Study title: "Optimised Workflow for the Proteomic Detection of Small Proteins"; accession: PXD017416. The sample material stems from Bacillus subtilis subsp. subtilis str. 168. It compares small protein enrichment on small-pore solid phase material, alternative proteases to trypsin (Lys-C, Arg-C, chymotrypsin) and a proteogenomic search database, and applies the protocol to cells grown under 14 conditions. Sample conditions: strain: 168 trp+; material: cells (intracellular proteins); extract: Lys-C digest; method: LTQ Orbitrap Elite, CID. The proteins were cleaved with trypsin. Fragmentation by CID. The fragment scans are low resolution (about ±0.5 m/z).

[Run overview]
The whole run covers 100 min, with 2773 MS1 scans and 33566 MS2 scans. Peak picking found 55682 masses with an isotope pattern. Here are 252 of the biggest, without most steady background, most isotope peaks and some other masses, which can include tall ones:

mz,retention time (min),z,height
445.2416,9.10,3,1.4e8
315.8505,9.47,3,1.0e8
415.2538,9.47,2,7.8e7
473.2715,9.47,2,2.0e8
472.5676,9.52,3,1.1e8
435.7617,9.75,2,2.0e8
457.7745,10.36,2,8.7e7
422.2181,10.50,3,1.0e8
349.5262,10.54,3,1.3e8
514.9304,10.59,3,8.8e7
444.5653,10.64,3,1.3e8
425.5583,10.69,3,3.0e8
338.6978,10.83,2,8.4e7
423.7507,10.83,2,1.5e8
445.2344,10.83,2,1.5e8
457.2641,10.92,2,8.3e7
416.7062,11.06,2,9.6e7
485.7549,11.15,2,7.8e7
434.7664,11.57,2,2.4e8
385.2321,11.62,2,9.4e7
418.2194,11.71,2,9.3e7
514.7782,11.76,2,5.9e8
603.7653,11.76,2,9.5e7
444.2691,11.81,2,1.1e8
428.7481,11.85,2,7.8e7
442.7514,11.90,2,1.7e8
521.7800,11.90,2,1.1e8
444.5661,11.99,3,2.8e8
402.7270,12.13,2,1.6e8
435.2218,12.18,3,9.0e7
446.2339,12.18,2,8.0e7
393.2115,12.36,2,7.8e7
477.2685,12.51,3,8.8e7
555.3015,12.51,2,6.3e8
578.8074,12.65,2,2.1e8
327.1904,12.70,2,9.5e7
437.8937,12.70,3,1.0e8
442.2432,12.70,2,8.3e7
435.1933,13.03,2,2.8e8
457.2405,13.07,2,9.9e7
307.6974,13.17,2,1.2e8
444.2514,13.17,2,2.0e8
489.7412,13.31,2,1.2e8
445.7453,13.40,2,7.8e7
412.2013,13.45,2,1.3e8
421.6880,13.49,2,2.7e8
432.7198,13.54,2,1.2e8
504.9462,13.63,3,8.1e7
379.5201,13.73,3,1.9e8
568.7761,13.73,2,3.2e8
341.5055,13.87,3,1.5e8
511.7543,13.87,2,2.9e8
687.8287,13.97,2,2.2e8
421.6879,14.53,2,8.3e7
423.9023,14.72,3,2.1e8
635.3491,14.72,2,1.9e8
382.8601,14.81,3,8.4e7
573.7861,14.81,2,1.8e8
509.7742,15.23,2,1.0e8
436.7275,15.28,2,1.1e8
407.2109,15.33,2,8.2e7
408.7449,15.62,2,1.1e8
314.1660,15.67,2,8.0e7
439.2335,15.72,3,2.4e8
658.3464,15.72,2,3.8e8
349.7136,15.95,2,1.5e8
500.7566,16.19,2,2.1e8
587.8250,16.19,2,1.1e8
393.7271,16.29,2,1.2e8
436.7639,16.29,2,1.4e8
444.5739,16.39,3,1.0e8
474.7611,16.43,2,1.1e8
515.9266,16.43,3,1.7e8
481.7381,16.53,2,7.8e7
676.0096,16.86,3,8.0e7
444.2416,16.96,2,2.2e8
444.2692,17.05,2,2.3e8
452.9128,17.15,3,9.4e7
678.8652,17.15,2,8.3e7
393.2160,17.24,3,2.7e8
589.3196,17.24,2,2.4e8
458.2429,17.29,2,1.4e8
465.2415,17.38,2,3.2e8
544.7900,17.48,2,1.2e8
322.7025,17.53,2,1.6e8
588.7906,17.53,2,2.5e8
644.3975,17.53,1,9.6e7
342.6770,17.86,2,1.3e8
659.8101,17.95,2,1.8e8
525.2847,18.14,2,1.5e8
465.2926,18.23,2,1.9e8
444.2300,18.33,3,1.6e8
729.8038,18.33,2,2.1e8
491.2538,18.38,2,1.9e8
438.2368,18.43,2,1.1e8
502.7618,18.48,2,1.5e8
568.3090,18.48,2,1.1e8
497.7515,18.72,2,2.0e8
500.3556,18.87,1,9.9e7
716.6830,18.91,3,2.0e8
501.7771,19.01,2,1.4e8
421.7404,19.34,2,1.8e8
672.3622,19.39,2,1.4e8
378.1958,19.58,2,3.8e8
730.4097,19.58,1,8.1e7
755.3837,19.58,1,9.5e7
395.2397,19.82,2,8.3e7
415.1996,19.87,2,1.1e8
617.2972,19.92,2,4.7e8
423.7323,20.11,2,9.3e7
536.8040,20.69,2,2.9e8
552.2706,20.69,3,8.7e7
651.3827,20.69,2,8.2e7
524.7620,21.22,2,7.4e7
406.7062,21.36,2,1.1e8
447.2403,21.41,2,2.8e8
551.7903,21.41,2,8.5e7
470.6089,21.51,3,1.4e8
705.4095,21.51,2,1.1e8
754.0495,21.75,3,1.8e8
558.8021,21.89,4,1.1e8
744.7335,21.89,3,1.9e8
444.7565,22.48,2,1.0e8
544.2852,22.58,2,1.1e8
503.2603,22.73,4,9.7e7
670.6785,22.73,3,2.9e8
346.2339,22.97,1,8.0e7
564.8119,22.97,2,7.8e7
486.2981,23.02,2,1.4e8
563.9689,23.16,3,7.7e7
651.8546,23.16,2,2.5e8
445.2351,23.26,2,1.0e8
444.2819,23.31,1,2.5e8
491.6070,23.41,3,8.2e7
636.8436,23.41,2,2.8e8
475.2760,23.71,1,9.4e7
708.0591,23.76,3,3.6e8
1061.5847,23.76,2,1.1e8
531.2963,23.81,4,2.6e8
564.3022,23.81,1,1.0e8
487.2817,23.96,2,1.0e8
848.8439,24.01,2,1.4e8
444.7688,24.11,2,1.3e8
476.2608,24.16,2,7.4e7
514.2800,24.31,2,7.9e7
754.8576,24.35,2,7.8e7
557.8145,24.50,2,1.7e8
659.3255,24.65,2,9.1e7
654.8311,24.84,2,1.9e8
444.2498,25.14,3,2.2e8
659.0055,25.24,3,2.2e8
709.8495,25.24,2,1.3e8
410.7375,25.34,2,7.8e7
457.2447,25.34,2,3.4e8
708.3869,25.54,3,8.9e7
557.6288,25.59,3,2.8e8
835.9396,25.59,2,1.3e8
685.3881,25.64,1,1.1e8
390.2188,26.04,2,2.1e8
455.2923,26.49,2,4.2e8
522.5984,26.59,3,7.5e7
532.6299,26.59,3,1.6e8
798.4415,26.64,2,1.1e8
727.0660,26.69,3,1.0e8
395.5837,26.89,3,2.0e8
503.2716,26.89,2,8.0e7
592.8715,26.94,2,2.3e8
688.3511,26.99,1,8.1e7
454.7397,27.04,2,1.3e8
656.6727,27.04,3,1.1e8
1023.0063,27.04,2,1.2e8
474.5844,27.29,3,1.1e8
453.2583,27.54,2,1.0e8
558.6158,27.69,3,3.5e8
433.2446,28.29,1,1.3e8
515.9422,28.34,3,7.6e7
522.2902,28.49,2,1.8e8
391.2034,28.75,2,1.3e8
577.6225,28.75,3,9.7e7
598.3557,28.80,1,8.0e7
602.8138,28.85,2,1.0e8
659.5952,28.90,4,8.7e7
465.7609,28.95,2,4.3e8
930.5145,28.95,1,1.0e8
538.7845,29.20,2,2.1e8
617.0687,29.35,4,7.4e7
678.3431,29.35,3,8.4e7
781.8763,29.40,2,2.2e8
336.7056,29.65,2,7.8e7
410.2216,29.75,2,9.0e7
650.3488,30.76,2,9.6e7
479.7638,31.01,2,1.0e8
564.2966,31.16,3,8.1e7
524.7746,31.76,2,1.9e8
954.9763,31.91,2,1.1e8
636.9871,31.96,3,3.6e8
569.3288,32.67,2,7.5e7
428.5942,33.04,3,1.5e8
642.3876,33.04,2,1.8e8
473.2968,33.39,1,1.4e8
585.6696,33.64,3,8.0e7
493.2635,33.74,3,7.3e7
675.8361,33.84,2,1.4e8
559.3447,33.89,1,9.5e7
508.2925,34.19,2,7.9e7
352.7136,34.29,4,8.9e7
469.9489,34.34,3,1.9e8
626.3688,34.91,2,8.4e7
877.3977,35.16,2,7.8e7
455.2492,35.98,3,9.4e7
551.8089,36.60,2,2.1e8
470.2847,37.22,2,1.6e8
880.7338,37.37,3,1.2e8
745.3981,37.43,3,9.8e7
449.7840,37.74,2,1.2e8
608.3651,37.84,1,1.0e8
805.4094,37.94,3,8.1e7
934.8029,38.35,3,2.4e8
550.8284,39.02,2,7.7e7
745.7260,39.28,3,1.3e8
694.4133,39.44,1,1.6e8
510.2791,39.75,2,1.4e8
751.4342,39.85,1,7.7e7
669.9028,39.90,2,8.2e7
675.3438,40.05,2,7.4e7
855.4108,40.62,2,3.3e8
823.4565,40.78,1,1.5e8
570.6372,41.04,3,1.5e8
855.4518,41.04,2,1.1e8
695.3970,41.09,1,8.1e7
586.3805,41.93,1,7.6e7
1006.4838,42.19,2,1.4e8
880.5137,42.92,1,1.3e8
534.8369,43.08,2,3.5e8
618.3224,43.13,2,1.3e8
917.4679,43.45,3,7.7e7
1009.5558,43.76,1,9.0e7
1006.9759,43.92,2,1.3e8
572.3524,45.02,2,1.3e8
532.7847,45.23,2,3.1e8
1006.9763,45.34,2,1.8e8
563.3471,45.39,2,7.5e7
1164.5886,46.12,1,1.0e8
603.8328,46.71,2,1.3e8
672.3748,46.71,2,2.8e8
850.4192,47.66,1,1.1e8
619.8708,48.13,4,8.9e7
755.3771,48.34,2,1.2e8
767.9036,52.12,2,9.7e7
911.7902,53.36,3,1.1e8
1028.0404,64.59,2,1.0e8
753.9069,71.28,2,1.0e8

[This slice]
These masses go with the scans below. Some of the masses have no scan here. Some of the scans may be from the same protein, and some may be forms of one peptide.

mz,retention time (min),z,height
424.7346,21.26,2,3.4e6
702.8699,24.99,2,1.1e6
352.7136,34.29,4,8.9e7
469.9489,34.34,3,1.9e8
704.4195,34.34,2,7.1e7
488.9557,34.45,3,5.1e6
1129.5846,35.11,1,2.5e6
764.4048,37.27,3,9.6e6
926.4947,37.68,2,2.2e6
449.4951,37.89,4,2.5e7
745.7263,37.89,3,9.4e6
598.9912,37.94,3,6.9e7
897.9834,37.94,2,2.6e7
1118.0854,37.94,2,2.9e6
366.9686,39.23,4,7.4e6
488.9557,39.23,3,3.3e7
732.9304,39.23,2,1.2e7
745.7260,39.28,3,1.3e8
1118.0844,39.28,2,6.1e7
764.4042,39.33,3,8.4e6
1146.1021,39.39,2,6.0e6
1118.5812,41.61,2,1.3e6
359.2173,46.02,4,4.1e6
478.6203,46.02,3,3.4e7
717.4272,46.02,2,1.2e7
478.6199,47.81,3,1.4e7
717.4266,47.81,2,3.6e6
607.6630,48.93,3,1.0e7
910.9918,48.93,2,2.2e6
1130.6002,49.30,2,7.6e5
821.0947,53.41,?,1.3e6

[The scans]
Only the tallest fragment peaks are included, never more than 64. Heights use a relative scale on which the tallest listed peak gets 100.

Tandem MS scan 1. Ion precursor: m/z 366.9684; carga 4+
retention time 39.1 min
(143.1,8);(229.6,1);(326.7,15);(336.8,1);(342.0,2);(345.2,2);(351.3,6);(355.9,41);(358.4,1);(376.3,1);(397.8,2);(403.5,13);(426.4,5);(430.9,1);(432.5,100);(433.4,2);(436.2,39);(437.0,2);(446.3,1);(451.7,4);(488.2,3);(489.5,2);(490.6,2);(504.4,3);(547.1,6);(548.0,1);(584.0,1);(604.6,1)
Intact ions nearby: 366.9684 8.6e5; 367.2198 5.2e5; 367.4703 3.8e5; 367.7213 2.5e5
Peptide: (+57.02)-ISDDIIRHIVVK, 0.65
Protein: Small ribosomal subunit protein bS6 (rpsF, P21468), if the peptide is right
Ion assignments:
143.1 → a1
326.7 → y8^3
403.5 → y10^3
432.5 → y11^3 or y7^2
436.2 → b7^2
488.2 → b4
489.5 → y8^2
504.4 → b8^2
547.1 → y9^2

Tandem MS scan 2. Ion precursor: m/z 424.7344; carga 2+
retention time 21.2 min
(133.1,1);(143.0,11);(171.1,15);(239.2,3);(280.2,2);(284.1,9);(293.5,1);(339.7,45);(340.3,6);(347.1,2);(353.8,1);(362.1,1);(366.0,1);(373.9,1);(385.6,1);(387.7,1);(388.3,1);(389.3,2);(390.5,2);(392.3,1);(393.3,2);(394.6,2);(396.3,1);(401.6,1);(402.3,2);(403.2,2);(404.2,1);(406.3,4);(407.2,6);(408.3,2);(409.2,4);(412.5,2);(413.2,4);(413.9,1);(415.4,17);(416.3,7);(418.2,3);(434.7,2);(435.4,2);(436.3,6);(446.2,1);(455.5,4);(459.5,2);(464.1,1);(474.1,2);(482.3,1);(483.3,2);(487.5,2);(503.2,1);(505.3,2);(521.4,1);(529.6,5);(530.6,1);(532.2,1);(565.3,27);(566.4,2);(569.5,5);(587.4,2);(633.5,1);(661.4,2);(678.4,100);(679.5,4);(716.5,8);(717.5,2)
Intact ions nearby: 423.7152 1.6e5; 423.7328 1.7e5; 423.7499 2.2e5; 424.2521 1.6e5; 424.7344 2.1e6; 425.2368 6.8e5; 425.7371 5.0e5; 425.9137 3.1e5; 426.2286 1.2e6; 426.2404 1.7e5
Peptide: AVIERFN, 0.99
Protein: Small ribosomal subunit protein bS6 (rpsF, P21468)
Ion assignments:
143.0 → a2
171.1 → b2
280.2 → y2
284.1 → b3
339.7 → y5^2
389.3 → y6^2
413.2 → b4
418.2 → y3-H2O
436.3 → y3
565.3 → y4
566.4 → y4 isotope
569.5 → b5
678.4 → y5
679.5 → y5 isotope
716.5 → b6
717.5 → b6 isotope

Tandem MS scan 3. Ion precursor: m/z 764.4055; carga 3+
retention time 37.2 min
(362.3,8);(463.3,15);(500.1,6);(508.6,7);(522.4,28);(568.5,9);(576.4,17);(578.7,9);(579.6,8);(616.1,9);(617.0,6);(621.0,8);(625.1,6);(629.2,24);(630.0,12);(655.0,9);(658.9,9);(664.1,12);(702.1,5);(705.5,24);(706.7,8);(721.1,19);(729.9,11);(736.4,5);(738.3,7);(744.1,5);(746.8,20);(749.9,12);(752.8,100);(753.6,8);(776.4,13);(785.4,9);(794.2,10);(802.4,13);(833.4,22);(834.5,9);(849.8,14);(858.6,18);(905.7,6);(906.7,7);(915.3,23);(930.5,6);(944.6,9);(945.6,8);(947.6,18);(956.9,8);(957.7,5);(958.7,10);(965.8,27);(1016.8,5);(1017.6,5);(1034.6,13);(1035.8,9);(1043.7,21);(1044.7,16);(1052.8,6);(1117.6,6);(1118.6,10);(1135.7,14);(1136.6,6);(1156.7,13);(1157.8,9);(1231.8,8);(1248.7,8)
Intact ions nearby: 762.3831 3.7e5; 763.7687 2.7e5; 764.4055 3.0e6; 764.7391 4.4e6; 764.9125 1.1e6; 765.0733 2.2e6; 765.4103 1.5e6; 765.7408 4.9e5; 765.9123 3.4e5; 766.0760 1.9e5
Peptide: not identified

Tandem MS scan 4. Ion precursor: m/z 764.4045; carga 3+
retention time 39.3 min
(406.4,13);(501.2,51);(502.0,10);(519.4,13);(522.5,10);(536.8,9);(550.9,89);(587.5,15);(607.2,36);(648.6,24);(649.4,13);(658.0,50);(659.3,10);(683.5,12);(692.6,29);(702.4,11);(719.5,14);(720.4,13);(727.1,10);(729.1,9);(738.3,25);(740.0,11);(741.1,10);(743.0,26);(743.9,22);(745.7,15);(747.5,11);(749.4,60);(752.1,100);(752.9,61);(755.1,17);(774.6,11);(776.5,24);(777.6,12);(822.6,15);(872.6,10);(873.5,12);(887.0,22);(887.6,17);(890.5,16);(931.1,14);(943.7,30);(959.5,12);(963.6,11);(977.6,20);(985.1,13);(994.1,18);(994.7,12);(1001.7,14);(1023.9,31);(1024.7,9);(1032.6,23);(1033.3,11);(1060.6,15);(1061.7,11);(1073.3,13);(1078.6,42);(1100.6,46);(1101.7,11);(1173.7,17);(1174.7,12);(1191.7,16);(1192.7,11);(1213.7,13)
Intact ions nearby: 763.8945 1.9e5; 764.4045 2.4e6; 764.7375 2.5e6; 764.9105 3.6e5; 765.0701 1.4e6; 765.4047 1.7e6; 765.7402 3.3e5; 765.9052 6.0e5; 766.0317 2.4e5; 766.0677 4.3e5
Peptide: (+57.02)-AVIERFNNVLTSNGAEITGTK, 0.60 / AVIE(+57.02)RFNNVLTSNGAEITGTK, 0.05
The doubt is over which residue is modified.
Protein: Small ribosomal subunit protein bS6 (rpsF, P21468), if the peptide is right
Ion assignments for the leading candidate:
406.4 → y4
501.2 → b8^2
519.4 → y5
550.9 → b9^2
607.2 → b10^2
658.0 → b11^2
692.6 → b12-H2O^2
719.5 → y7
776.5 → y8
777.6 → y8 isotope
822.6 → b15^2
873.5 → y9-NH3
887.0 → b16^2
887.6 → b7
890.5 → y9
943.7 → b17^2
977.6 → y10
994.1 → b18^2
1001.7 → b8
1032.6 → y19^2
1073.3 → b20^2 or y20-H2O^2
1078.6 → y11
1100.6 → b9
1101.7 → b9 isotope
1191.7 → y12
1192.7 → y12 isotope
1213.7 → b10

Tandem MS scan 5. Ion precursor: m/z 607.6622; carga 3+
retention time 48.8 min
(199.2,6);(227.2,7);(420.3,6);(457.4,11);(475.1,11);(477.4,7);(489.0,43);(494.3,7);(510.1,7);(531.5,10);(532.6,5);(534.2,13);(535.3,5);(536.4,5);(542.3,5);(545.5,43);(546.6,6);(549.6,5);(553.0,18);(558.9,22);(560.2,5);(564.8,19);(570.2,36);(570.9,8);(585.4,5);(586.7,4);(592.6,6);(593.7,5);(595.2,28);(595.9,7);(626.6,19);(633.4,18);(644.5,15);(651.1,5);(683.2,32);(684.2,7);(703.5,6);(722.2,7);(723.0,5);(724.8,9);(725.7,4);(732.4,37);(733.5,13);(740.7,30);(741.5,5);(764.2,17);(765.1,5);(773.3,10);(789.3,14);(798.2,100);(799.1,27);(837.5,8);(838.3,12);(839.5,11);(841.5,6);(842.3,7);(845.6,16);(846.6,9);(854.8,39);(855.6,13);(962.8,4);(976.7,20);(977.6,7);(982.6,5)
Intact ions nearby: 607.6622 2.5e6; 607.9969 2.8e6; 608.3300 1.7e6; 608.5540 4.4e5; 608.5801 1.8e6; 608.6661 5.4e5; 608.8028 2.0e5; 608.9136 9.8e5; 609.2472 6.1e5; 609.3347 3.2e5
Peptide: (+26.02)-ISDDIIRHIVVKEEE, 0.90
Protein: Small ribosomal subunit protein bS6 (rpsF, P21468)
Ion assignments:
199.2 → a2
227.2 → b2
420.3 → b7^2
457.4 → b4
489.0 → b8^2
534.2 → y4
535.3 → y4 isotope
545.5 → b9^2
558.9 → b14^3
570.2 → y9^2 or b5
595.2 → b10^2
626.6 → y10^2
633.4 → y5
644.5 → b11^2
683.2 → y11^2 or b6
732.4 → y6
733.5 → y6 isotope
740.7 → y12^2
764.2 → b13-H2O^2
773.3 → b13^2
798.2 → y13^2
837.5 → b14^2
841.5 → y14^2
845.6 → y7
846.6 → y7 isotope
976.7 → b8
977.6 → b8 isotope
982.6 → y8

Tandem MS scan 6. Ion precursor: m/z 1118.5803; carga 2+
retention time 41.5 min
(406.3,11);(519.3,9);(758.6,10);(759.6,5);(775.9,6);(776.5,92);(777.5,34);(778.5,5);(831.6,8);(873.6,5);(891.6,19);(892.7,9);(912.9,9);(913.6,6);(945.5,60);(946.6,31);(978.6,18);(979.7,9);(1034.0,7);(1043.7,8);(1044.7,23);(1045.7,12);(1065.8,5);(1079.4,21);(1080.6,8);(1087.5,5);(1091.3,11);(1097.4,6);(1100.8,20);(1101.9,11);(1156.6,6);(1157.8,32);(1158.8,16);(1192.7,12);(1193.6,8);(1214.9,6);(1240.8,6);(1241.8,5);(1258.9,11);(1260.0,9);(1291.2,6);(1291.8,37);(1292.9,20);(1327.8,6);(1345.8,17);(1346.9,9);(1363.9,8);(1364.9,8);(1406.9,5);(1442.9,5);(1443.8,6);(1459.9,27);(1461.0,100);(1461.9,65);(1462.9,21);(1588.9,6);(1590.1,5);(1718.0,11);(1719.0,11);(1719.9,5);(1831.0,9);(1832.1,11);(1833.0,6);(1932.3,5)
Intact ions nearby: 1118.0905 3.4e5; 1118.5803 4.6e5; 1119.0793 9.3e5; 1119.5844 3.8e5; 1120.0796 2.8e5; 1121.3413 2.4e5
Peptide: AVIERFNN(+0.98)VLTSN(+0.98)GAEITGTK, 0.80 / AVIERFN(+0.98)NVLTSN(+0.98)GAEITGTK, 0.15
The doubt is over which residue is modified.
Protein: Small ribosomal subunit protein bS6 (rpsF, P21468)
Ion assignments for the leading candidate:
406.3 → y4
519.3 → y5
758.6 → y8-H2O
776.5 → y8
777.5 → y8 isotope
873.6 → y9-H2O
891.6 → y9
892.7 → y9 isotope
912.9 → y17^2
945.5 → b8
946.6 → b8 isotope
978.6 → y10
979.7 → y10 isotope
1044.7 → b9
1045.7 → b9 isotope
1079.4 → y11
1080.6 → y11 isotope
1157.8 → b10
1158.8 → b10 isotope
1192.7 → y12
1193.6 → y12 isotope
1240.8 → b11-H2O
1258.9 → b11
1260.0 → b11 isotope
1291.8 → y13
1292.9 → y13 isotope
1327.8 → b12-H2O
1345.8 → b12
1346.9 → b12 isotope
1406.9 → y14
1442.9 → b13-H2O
1443.8 → b13-NH3
1461.0 → b13
1461.9 → b13 isotope
1588.9 → b15
1718.0 → b16
1719.0 → b16 isotope
1831.0 → b17
1832.1 → b17 isotope
1932.3 → b18

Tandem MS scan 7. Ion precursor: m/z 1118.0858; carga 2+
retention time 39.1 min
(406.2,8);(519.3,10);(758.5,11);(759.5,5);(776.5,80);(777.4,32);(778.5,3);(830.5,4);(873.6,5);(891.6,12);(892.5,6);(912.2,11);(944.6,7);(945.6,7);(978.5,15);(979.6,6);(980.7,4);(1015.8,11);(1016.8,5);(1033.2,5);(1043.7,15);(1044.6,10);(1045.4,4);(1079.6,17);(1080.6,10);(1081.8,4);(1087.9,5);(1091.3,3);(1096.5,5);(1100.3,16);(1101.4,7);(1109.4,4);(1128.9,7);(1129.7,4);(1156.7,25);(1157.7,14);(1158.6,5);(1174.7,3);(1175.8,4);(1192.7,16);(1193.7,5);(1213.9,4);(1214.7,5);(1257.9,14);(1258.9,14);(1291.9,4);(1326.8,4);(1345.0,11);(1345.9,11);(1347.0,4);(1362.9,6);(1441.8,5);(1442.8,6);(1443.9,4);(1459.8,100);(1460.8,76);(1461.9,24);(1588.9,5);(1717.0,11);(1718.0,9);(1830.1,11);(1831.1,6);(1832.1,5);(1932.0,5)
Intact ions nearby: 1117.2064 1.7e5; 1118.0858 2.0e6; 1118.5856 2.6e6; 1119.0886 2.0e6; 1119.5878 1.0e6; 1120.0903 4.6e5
Peptide: AVIERFNNVLTSN(+0.98)GAEITGTK, 0.99
Protein: Small ribosomal subunit protein bS6 (rpsF, P21468)
Ion assignments:
406.2 → y4
519.3 → y5
758.5 → y8-H2O
776.5 → y8
777.4 → y8 isotope
830.5 → b7
873.6 → y9-H2O
891.6 → y9
892.5 → y9 isotope
912.2 → y17^2
944.6 → b8
978.5 → y10
979.6 → y10 isotope
1015.8 → a9
1033.2 → y19^2
1043.7 → b9
1044.6 → b9 isotope
1079.6 → y11
1080.6 → y11 isotope
1156.7 → b10
1157.7 → b10 isotope
1174.7 → y12-H2O
1175.8 → y12-NH3
1192.7 → y12
1193.7 → y12 isotope
1257.9 → b11
1291.9 → y13
1326.8 → b12-H2O
1345.0 → b12
1345.9 → b12 isotope
1441.8 → b13-H2O
1442.8 → b13-NH3
1443.9 → b13-NH3 isotope
1459.8 → b13
1460.8 → b13 isotope
1717.0 → b16
1718.0 → b16 isotope
1830.1 → b17
1831.1 → b17 isotope

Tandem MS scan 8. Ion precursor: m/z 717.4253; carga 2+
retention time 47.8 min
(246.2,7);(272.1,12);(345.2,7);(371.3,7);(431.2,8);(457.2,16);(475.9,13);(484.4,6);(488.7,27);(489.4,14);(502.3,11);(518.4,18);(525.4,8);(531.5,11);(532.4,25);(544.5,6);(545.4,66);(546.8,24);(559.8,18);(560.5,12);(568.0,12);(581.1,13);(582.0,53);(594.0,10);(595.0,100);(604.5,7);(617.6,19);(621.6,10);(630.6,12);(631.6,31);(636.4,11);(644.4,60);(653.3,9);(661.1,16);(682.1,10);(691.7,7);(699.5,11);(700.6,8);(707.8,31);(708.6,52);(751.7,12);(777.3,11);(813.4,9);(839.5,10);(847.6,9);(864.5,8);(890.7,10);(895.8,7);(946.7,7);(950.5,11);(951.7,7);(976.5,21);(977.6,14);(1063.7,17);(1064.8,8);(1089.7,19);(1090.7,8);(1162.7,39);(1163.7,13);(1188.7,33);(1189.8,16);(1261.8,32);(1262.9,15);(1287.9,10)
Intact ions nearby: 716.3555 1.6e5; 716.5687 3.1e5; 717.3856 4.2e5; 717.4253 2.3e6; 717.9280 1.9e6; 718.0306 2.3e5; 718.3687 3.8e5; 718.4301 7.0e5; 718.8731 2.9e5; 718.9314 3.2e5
Peptide: none found

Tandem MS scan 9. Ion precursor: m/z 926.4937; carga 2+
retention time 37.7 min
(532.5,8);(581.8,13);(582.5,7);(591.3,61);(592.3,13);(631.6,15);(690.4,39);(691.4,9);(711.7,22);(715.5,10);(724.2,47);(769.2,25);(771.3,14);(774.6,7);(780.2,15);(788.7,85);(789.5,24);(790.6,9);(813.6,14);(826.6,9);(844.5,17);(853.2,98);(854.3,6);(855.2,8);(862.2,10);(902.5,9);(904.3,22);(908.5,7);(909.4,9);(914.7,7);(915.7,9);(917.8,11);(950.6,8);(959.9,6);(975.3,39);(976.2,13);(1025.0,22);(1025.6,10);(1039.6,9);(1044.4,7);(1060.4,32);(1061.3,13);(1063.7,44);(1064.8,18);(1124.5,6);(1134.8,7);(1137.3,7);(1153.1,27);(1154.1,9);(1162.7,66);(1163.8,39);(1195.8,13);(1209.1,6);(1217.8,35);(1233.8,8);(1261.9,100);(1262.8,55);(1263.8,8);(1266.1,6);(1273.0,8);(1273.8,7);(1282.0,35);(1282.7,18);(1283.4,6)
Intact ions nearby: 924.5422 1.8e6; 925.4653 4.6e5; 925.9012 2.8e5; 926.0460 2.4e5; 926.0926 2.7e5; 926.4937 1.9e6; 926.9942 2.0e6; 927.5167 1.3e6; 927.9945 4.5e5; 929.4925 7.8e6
Peptide: ISDDIIRHIVVKE(+57.02)EE, 0.40 / ISDDIIRHIVVK(+57.02)EEE, 0.30 / ISDDIIRHIVVKEE(+57.02)E, 0.05
The doubt is over which residue is modified.
Protein: Small ribosomal subunit protein bS6 (rpsF, P21468), if the peptide is right
Ion assignments for the leading candidate:
532.5 → b9^2
591.3 → y4
592.3 → y4 isotope
631.6 → b11^2
690.4 → y5
691.4 → y5 isotope
711.7 → y11^2
769.2 → y12^2
788.7 → b13^2
789.5 → y6
790.6 → y6 isotope
813.6 → b7
826.6 → y13^2
853.2 → b14^2
902.5 → y7
917.8 → p-H2O^2
950.6 → b8
1039.6 → y8
1063.7 → b9
1064.8 → b9 isotope
1134.8 → a10
1162.7 → b10
1163.8 → b10 isotope
1195.8 → y9
1233.8 → a11
1261.9 → b11
1262.8 → b11 isotope

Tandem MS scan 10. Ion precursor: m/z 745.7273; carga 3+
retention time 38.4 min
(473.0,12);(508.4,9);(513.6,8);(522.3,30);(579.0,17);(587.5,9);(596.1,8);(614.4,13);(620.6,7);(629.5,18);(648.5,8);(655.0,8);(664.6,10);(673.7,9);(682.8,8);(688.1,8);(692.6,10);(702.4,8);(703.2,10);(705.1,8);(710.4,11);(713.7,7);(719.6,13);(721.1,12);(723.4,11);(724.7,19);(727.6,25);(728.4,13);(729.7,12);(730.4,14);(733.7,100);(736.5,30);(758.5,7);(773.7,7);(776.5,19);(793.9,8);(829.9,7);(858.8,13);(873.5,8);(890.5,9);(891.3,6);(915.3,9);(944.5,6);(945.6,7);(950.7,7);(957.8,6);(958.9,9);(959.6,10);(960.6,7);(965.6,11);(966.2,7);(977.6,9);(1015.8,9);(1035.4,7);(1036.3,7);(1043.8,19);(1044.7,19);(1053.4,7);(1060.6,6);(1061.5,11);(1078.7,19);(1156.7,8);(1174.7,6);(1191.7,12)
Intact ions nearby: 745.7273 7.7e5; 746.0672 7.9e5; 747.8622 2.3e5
Peptide: AVIERFNNVLTSNGAEITGTK isolated at M+1, 0.85
Protein: Small ribosomal subunit protein bS6 (rpsF, P21468)
Ion assignments:
473.0 → b8^2
522.3 → b9^2
579.0 → b10^2
620.6 → b11-H2O^2
629.5 → b11^2
648.5 → y6
703.2 → y14^2
719.6 → y7
776.5 → y8
858.8 → b16^2
873.5 → y9-NH3
890.5 → y9
915.3 → b17^2
944.5 → b8
959.6 → y10-H2O
960.6 → y10-H2O isotope
965.6 → b18^2
977.6 → y10
1043.8 → b9
1044.7 → b20^2
1060.6 → y11-H2O
1078.7 → y11
1156.7 → b10
1174.7 → y12-NH3
1191.7 → y12

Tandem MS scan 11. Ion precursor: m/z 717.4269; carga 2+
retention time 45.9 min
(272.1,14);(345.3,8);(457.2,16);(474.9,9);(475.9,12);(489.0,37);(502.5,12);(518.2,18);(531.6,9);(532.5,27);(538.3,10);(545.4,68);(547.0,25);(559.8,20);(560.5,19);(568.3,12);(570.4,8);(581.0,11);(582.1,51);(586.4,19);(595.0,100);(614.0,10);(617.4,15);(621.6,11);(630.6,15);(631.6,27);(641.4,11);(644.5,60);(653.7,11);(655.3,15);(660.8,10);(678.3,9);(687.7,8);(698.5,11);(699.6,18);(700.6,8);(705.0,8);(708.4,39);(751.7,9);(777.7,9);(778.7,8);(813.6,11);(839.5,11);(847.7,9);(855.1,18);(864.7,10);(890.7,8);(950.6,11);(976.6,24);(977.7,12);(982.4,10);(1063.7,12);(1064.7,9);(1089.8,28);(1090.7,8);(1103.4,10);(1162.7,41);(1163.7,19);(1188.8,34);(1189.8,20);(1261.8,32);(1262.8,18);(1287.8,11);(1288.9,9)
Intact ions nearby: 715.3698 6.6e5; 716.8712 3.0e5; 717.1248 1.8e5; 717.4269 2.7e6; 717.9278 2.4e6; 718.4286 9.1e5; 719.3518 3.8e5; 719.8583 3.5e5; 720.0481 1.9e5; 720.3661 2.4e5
Peptide: unassigned

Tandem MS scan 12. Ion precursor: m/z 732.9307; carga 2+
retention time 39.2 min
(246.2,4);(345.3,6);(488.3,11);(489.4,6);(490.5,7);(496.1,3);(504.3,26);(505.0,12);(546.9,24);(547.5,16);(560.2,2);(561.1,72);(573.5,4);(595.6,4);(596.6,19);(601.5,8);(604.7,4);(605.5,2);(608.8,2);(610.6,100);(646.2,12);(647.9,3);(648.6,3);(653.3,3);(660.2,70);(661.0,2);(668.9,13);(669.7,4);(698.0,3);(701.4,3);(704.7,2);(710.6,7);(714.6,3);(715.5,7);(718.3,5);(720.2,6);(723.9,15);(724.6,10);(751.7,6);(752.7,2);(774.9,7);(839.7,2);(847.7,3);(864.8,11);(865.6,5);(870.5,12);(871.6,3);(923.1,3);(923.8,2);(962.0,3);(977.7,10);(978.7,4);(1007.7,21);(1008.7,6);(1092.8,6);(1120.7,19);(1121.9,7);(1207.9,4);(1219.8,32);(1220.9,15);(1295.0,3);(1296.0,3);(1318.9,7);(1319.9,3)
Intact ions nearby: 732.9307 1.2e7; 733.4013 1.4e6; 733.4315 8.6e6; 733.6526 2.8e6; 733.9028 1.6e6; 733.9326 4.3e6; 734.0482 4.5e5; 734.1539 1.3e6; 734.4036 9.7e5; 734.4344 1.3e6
Peptide: (+57.02)-ISDDIIRHIVVK, 0.90
Protein: Small ribosomal subunit protein bS6 (rpsF, P21468)
Ion assignments:
246.2 → y2
488.3 → b4
504.3 → b8^2
546.9 → y9^2
561.1 → b9^2
573.5 → a5
595.6 → y5
601.5 → b5
610.6 → b10^2
660.2 → b11^2
714.6 → b6
723.9 → p-H2O^2
751.7 → y6
752.7 → y6 isotope
847.7 → y7-NH3
864.8 → y7
865.6 → y7 isotope
870.5 → b7
871.6 → b7 isotope
977.7 → y8
978.7 → y8 isotope
1007.7 → b8
1008.7 → b8 isotope
1092.8 → y9
1120.7 → b9
1121.9 → b9 isotope
1207.9 → y10
1219.8 → b10
1220.9 → b10 isotope
1295.0 → y11
1296.0 → y11 isotope
1318.9 → b11
1319.9 → b11 isotope

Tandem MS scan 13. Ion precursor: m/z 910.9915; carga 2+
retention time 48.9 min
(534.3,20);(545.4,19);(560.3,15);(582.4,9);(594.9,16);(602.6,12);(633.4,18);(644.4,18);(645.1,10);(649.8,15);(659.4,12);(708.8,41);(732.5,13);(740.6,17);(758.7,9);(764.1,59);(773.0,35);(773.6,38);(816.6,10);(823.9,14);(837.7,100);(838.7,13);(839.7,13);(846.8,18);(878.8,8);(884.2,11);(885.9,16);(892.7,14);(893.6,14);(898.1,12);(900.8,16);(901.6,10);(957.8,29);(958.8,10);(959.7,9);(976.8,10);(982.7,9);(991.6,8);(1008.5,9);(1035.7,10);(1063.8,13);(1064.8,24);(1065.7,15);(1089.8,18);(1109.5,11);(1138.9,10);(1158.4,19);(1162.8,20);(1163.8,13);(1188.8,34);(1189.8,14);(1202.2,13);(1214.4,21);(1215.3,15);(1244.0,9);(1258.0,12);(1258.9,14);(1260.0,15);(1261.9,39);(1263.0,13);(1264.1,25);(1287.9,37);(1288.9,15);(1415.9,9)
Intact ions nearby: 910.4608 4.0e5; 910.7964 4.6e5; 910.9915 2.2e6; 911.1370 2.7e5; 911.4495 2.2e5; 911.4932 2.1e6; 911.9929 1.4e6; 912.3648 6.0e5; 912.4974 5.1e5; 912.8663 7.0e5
Same neutral mass as scan 5, at another charge and at about the same time. Recurring here: scan 5's b8, b13^2, b14^2, y4, y5, y6, y8 and y12^2.
Peptide: (+26.02)-ISDDIIRHIVVKEEE, 0.70
Protein: Small ribosomal subunit protein bS6 (rpsF, P21468), if the peptide is right
Ion assignments:
534.3 → y4
633.4 → y5
708.8 → b12^2
732.5 → y6
740.6 → y12^2
773.0 → b13^2
837.7 → b14^2
839.7 → b7
976.8 → b8
982.7 → y8
1089.8 → b9
1188.8 → b10
1189.8 → b10 isotope
1287.9 → b11
1288.9 → b11 isotope
1415.9 → b12

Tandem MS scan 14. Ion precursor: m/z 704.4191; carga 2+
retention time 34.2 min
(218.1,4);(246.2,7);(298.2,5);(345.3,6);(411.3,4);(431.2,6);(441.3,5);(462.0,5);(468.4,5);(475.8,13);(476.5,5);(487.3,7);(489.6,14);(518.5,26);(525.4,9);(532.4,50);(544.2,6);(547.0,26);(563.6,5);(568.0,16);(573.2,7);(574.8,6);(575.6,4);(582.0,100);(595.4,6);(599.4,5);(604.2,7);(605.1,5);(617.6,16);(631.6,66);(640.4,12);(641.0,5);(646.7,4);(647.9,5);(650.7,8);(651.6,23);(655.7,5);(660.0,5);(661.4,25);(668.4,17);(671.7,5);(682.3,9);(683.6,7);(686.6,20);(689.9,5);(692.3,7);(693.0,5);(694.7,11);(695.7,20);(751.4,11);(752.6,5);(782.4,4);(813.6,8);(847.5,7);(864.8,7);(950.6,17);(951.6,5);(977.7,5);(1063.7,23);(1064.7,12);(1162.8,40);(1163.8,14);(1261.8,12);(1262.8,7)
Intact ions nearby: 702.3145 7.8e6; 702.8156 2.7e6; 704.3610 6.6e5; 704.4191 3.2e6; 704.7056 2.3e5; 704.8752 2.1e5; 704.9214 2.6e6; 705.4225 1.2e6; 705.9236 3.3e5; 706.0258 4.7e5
Against scan 12, the neutral mass is about 57.02 Da lighter. Shared peaks include scan 12's y2, y5, y8 and y9^2. Shifted by that mass, divided by the ion's charge: scan 12's b4 to 431.2, b5 to 544.2, b7 to 813.6, b8 to 950.6, b8^2 to 475.8.
Peptide: ISDDIIRHIVVK, 0.99
Protein: Small ribosomal subunit protein bS6 (rpsF, P21468)
Ion assignments:
246.2 → y2
298.2 → b3-H2O
345.3 → y3
431.2 → b4
441.3 → y4-NH3
475.8 → b8^2
489.6 → y8^2
532.4 → b9^2
544.2 → b5
547.0 → y9^2
582.0 → b10^2
595.4 → y5
631.6 → b11^2
647.9 → y11^2
695.7 → p-H2O^2
813.6 → b7
950.6 → b8
951.6 → b8 isotope
977.7 → y8
1063.7 → b9
1064.7 → b9 isotope
1162.8 → b10
1163.8 → b10 isotope
1261.8 → b11
1262.8 → b11 isotope

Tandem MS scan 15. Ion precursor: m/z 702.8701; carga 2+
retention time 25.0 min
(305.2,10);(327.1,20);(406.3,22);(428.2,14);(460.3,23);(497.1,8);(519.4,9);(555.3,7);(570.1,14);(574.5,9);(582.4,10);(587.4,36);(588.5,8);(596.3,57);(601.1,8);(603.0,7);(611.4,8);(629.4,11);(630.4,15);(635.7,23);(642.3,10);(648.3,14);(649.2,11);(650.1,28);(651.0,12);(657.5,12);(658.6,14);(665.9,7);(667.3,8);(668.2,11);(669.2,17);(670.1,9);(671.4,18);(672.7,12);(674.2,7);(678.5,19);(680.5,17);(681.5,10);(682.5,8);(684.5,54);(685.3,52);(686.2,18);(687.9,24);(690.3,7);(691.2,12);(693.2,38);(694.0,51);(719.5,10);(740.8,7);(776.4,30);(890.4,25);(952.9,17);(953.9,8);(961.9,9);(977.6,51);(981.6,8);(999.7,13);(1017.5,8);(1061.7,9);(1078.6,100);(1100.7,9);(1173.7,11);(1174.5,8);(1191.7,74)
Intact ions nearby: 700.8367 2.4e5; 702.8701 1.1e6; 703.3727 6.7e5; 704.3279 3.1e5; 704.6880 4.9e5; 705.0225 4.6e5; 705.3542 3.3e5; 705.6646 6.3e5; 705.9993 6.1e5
Compared with scan 7, this peptide measures about 830.43 Da lighter. Shared peaks include scan 7's y4, y5 and y8. Moved by the same mass: scan 7's b13 to 629.4 (b6 here), b17 to 999.7 (b10 here).
Peptide: NVLTSNGAEITGTK, 0.99
Protein: Small ribosomal subunit protein bS6 (rpsF, P21468)
Ion assignments:
305.2 → y3
327.1 → b3
406.3 → y4
428.2 → b4
519.4 → y5
596.3 → y12^2
611.4 → b6-H2O
629.4 → b6
630.4 → y6-H2O
648.3 → y6
694.0 → p-H2O^2
719.5 → y7
776.4 → y8
890.4 → y9
977.6 → y10
981.6 → b10-H2O
999.7 → b10
1078.6 → y11
1100.7 → b11
1173.7 → y12-H2O
1174.5 → y12-H2O isotope
1191.7 → y12

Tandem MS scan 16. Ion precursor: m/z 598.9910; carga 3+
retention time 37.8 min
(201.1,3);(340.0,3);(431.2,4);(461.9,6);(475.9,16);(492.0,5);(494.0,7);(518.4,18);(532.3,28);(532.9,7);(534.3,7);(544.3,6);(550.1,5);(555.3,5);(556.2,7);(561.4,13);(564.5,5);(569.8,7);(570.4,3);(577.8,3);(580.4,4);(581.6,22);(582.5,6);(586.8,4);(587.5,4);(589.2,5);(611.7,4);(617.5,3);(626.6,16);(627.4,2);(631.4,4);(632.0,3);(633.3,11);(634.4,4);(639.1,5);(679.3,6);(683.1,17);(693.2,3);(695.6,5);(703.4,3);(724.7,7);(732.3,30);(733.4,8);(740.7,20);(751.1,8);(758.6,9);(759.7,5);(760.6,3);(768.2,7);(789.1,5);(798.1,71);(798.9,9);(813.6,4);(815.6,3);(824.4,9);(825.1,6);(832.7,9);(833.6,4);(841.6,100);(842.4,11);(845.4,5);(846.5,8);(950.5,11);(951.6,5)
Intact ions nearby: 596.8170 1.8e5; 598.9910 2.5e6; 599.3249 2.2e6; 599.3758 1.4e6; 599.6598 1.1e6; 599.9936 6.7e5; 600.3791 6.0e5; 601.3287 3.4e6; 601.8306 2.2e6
Relative to scan 5, the neutral mass is about 26.01 Da lighter. Recurring here: that scan's y4, y5, y6, y7, y10^2, y12^2, y13^2 and y14^2. Shifted by that mass, divided by the ion's charge: scan 5's b2 to 201.1, b4 to 431.2, b8 to 950.5, b8^2 to 475.9, b9^2 to 532.3.
Peptide: ISDDIIRHIVVKEEE, 0.99
Protein: Small ribosomal subunit protein bS6 (rpsF, P21468)
Ion assignments:
201.1 → b2
431.2 → b4
475.9 → b8^2
492.0 → y8^2
532.3 → b9^2
534.3 → y4
544.3 → b5
581.6 → b10^2
626.6 → y10^2
631.4 → b11^2
633.3 → y5
634.4 → y5 isotope
683.1 → y11^2
695.6 → b12^2
732.3 → y6
733.4 → y6 isotope
740.7 → y12^2
751.1 → b13-H2O^2
798.1 → y13^2
824.4 → b14^2
832.7 → y14-H2O^2
841.6 → y14^2
845.4 → y7
950.5 → b8
951.6 → b8 isotope

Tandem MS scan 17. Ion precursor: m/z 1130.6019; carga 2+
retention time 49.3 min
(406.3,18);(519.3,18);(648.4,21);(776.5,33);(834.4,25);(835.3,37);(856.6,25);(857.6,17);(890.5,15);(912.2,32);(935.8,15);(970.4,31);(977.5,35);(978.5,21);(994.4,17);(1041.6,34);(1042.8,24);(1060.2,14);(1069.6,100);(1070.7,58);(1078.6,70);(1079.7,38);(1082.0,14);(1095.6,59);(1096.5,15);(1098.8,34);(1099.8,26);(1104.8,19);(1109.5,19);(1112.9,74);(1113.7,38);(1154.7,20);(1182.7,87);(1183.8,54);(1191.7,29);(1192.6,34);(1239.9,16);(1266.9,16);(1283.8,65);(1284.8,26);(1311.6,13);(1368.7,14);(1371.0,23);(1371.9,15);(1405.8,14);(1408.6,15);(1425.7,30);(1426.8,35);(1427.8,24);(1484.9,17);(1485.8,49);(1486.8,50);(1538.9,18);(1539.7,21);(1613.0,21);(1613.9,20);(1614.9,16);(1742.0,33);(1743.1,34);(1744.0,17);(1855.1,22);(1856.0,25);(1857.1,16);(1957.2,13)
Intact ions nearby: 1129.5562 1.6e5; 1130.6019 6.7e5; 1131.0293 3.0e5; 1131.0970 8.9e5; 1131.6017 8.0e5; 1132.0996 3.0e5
Compared with scan 7, the neutral mass is about 25.03 Da heavier. The peaks in common include that scan's y4, y5 and y8. Moved by the same mass: that scan's b13 to 1484.9, b16 to 1742.0, b17 to 1855.1.
Peptide: (+26.02)-AVIERFNNVLTSNGAEITGTK, 0.75
Protein: Small ribosomal subunit protein bS6 (rpsF, P21468), if the peptide is right
Ion assignments:
406.3 → y4
519.3 → y5
648.4 → y6
776.5 → y8
856.6 → b7
857.6 → b7 isotope
890.5 → y9
970.4 → b8
977.5 → y10
978.5 → y10 isotope
1041.6 → a9
1069.6 → b9
1070.7 → b9 isotope
1078.6 → y11
1079.7 → y11 isotope
1154.7 → a10
1182.7 → b10
1183.8 → b10 isotope
1191.7 → y12
1283.8 → b11
1284.8 → b11 isotope
1484.9 → b13
1742.0 → b16
1743.1 → b16 isotope
1855.1 → b17
1856.0 → b17 isotope

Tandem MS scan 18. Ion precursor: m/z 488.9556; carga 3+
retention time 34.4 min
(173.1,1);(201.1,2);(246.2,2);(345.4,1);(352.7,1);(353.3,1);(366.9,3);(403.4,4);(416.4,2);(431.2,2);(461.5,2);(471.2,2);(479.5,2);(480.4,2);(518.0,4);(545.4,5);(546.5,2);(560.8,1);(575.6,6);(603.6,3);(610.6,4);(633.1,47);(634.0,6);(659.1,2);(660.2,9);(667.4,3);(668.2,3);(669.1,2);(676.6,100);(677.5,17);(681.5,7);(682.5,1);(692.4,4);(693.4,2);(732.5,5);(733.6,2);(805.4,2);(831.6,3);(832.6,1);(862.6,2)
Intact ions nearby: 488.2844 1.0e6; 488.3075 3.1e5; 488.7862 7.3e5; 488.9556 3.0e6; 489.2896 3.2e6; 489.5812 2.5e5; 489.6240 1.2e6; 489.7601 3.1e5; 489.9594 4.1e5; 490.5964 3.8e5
Same neutral mass as scan 12, in a different charge state, but 5 min earlier. A modification may sit on another residue here, which would move the fragments between the two sites. Recurring here: that scan's b10^2, b11^2 and y2.
Peptide: ISDDIIRH(+57.02)IVVK, 0.70
Protein: Small ribosomal subunit protein bS6 (rpsF, P21468), if the peptide is right
Ion assignments:
246.2 → y2
461.5 → y7^2
518.0 → y8^2
575.6 → y9^2
610.6 → b10^2
633.1 → y10^2
660.2 → b11^2
667.4 → y11-H2O^2
676.6 → y11^2

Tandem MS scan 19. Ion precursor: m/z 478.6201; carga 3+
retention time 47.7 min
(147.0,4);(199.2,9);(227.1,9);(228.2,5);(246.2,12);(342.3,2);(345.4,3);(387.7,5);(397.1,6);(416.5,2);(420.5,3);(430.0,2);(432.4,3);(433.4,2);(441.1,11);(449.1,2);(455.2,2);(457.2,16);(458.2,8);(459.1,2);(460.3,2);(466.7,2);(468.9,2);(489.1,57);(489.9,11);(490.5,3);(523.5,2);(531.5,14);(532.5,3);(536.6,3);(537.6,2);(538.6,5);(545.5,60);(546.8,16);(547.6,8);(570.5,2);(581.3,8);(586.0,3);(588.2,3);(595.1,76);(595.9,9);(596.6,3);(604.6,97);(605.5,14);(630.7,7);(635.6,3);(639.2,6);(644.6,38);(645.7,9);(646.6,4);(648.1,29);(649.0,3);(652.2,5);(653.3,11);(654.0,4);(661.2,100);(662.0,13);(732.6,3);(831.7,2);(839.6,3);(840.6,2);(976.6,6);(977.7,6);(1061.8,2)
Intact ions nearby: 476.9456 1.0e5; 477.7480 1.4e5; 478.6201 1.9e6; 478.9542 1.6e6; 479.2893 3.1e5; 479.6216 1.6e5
Relative to scan 14, the neutral mass is about 26.01 Da heavier. The peaks in common include that scan's y2, y3 and y11^2. Moved by the same mass, divided by the ion's charge: scan 14's b4 to 457.2, b7 to 839.6, b8 to 976.6, b9^2 to 545.5, b10^2 to 595.1.
Peptide: (+26.02)-ISDDIIRHIVVK, 0.85
Protein: Small ribosomal subunit protein bS6 (rpsF, P21468)
Ion assignments:
147.0 → y1
199.2 → a2
227.1 → b2
246.2 → y2
345.4 → y3
420.5 → b7^2
457.2 → b4
489.1 → b8^2 or y8^2
545.5 → b9^2
595.1 → b10^2
604.6 → y10^2
644.6 → b11^2
648.1 → y11^2
839.6 → b7
840.6 → b7 isotope
976.6 → b8

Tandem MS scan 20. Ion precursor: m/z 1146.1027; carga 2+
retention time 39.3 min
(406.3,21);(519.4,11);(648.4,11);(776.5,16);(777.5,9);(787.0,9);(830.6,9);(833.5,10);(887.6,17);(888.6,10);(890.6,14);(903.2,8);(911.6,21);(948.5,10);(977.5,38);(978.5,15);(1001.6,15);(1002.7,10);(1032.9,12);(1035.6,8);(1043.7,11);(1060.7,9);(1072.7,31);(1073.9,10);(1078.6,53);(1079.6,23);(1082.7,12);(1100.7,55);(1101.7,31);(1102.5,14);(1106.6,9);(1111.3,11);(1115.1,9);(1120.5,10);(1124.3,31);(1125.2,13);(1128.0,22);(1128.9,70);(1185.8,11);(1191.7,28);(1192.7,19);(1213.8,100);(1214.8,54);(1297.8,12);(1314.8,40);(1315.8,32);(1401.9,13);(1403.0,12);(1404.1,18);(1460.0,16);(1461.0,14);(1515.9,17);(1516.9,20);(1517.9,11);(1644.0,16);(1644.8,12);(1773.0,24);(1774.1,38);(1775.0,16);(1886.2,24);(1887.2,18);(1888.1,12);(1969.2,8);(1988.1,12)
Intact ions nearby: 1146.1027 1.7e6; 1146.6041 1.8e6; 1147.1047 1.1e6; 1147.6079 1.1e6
Compared with scan 7, the neutral mass is about 56.03 Da heavier. Shared peaks include that scan's y4, y5, y8 and y19^2. Moved by the same mass: scan 7's b13 to 1515.9, b16 to 1773.0, b17 to 1886.2.
Peptide: (+57.02)-AVIERFNNVLTSNGAEITGTK, 0.65 / AVIE(+57.02)RFNNVLTSNGAEITGTK, 0.05
The doubt is over which residue is modified.
Protein: Small ribosomal subunit protein bS6 (rpsF, P21468), if the peptide is right
Ion assignments for the leading candidate:
406.3 → y4
519.4 → y5
648.4 → y6
776.5 → y8
777.5 → y8 isotope
787.0 → b14^2
833.5 → y16^2
887.6 → b7
888.6 → b7 isotope
890.6 → y9
911.6 → y17^2
977.5 → y10
978.5 → y10 isotope
1001.6 → b8
1002.7 → b8 isotope
1032.9 → y19^2
1060.7 → y11-H2O
1072.7 → a9
1078.6 → y11
1079.6 → y11 isotope
1082.7 → b9-H2O
1100.7 → b9
1101.7 → b9 isotope
1185.8 → a10
1191.7 → y12
1192.7 → y12 isotope
1213.8 → b10
1214.8 → b10 isotope
1297.8 → b11-NH3
1314.8 → b11
1315.8 → b11 isotope
1401.9 → b12
1403.0 → b12 isotope
1515.9 → b13
1516.9 → b13 isotope
1644.0 → b15
1644.8 → b15 isotope
1773.0 → b16
1886.2 → b17
1887.2 → b17 isotope
1969.2 → b18-H2O

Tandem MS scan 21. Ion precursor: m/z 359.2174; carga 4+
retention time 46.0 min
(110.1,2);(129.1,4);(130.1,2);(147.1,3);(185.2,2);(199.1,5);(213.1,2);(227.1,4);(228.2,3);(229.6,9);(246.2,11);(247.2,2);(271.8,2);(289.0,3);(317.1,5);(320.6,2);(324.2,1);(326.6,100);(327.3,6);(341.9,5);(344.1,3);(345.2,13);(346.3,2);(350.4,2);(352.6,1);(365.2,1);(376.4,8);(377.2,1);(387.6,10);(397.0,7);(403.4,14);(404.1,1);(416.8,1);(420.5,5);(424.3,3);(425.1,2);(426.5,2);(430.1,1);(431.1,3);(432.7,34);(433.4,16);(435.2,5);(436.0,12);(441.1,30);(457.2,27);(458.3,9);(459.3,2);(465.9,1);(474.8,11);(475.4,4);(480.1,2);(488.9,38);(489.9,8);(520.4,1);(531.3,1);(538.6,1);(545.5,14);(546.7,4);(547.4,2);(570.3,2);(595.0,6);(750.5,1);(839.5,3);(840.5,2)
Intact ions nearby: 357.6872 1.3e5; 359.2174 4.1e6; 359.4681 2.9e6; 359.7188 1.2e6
Same neutral mass as scan 19, at another charge, but 2 min earlier. Recurring here: that scan's b2, b4, b7, b9^2, b10^2, y1, y2 and y3.
Peptide: (+26.02)-ISDDIIRHIVVK, 0.90
Protein: Small ribosomal subunit protein bS6 (rpsF, P21468)
Ion assignments:
129.1 → y1-H2O
147.1 → y1
199.1 → a2
227.1 → b2
229.6 → y4^2 or b4^2
246.2 → y2
326.6 → y8^3 or b8^3
327.3 → y3-H2O
345.2 → y3
376.4 → y6^2
403.4 → y10^3
432.7 → y7^2 or y11^3
457.2 → b4
458.3 → y4
459.3 → y4 isotope
488.9 → b8^2
545.5 → b9^2
595.0 → b10^2
839.5 → b7

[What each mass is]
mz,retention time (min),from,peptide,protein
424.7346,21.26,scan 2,AVIERFN,rpsF
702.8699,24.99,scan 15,NVLTSNGAEITGTK,rpsF
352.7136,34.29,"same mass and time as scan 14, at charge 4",ISDDIIRHIVVK,rpsF
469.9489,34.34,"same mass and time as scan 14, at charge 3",ISDDIIRHIVVK,rpsF
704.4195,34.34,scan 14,ISDDIIRHIVVK,rpsF
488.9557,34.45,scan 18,ISDDIIRH(+57.02)IVVK (uncertain),"rpsF, if the peptide is right"
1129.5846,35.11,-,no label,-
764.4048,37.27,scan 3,no label,-
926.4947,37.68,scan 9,ISDDIIRHIVVKE(+57.02)EE (only a guess),"rpsF, if the peptide is right"
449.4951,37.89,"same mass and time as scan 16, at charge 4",ISDDIIRHIVVKEEE,rpsF
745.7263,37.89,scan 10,AVIERFNNVLTSNGAEITGTK isolated at M+1,rpsF
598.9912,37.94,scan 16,ISDDIIRHIVVKEEE,rpsF
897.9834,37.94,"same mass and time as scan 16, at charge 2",ISDDIIRHIVVKEEE,rpsF
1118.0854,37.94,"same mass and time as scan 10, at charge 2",AVIERFNNVLTSNGAEITGTK isolated at M+1,rpsF
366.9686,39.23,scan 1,(+57.02)-ISDDIIRHIVVK (uncertain),"rpsF, if the peptide is right"
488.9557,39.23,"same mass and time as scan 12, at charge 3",(+57.02)-ISDDIIRHIVVK,rpsF
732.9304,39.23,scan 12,(+57.02)-ISDDIIRHIVVK,rpsF
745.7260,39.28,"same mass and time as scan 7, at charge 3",AVIERFNNVLTSN(+0.98)GAEITGTK,rpsF
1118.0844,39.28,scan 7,AVIERFNNVLTSN(+0.98)GAEITGTK,rpsF
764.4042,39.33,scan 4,(+57.02)-AVIERFNNVLTSNGAEITGTK (uncertain),"rpsF, if the peptide is right"
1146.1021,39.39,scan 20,(+57.02)-AVIERFNNVLTSNGAEITGTK (uncertain),"rpsF, if the peptide is right"
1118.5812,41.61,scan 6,AVIERFNN(+0.98)VLTSN(+0.98)GAEITGTK (site uncertain),rpsF
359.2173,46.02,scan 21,(+26.02)-ISDDIIRHIVVK,rpsF
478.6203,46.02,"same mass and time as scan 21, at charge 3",(+26.02)-ISDDIIRHIVVK,rpsF
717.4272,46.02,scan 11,no label,-
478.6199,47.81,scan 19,(+26.02)-ISDDIIRHIVVK,rpsF
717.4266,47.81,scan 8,no label,-
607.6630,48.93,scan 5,(+26.02)-ISDDIIRHIVVKEEE,rpsF
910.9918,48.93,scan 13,(+26.02)-ISDDIIRHIVVKEEE (uncertain),"rpsF, if the peptide is right"
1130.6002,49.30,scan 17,(+26.02)-AVIERFNNVLTSNGAEITGTK (uncertain),"rpsF, if the peptide is right"
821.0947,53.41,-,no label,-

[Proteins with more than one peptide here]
- Scans 2, 5, 6, 7, 10, 12, 14, 15, 16, 19 and 21: 5 peptides of Small ribosomal subunit protein bS6 (rpsF, P21468). These scans cover residues 21-41 and 81-95 of its 95 residues. Scans 1, 4, 9, 13, 17, 18 and 20 may belong here too.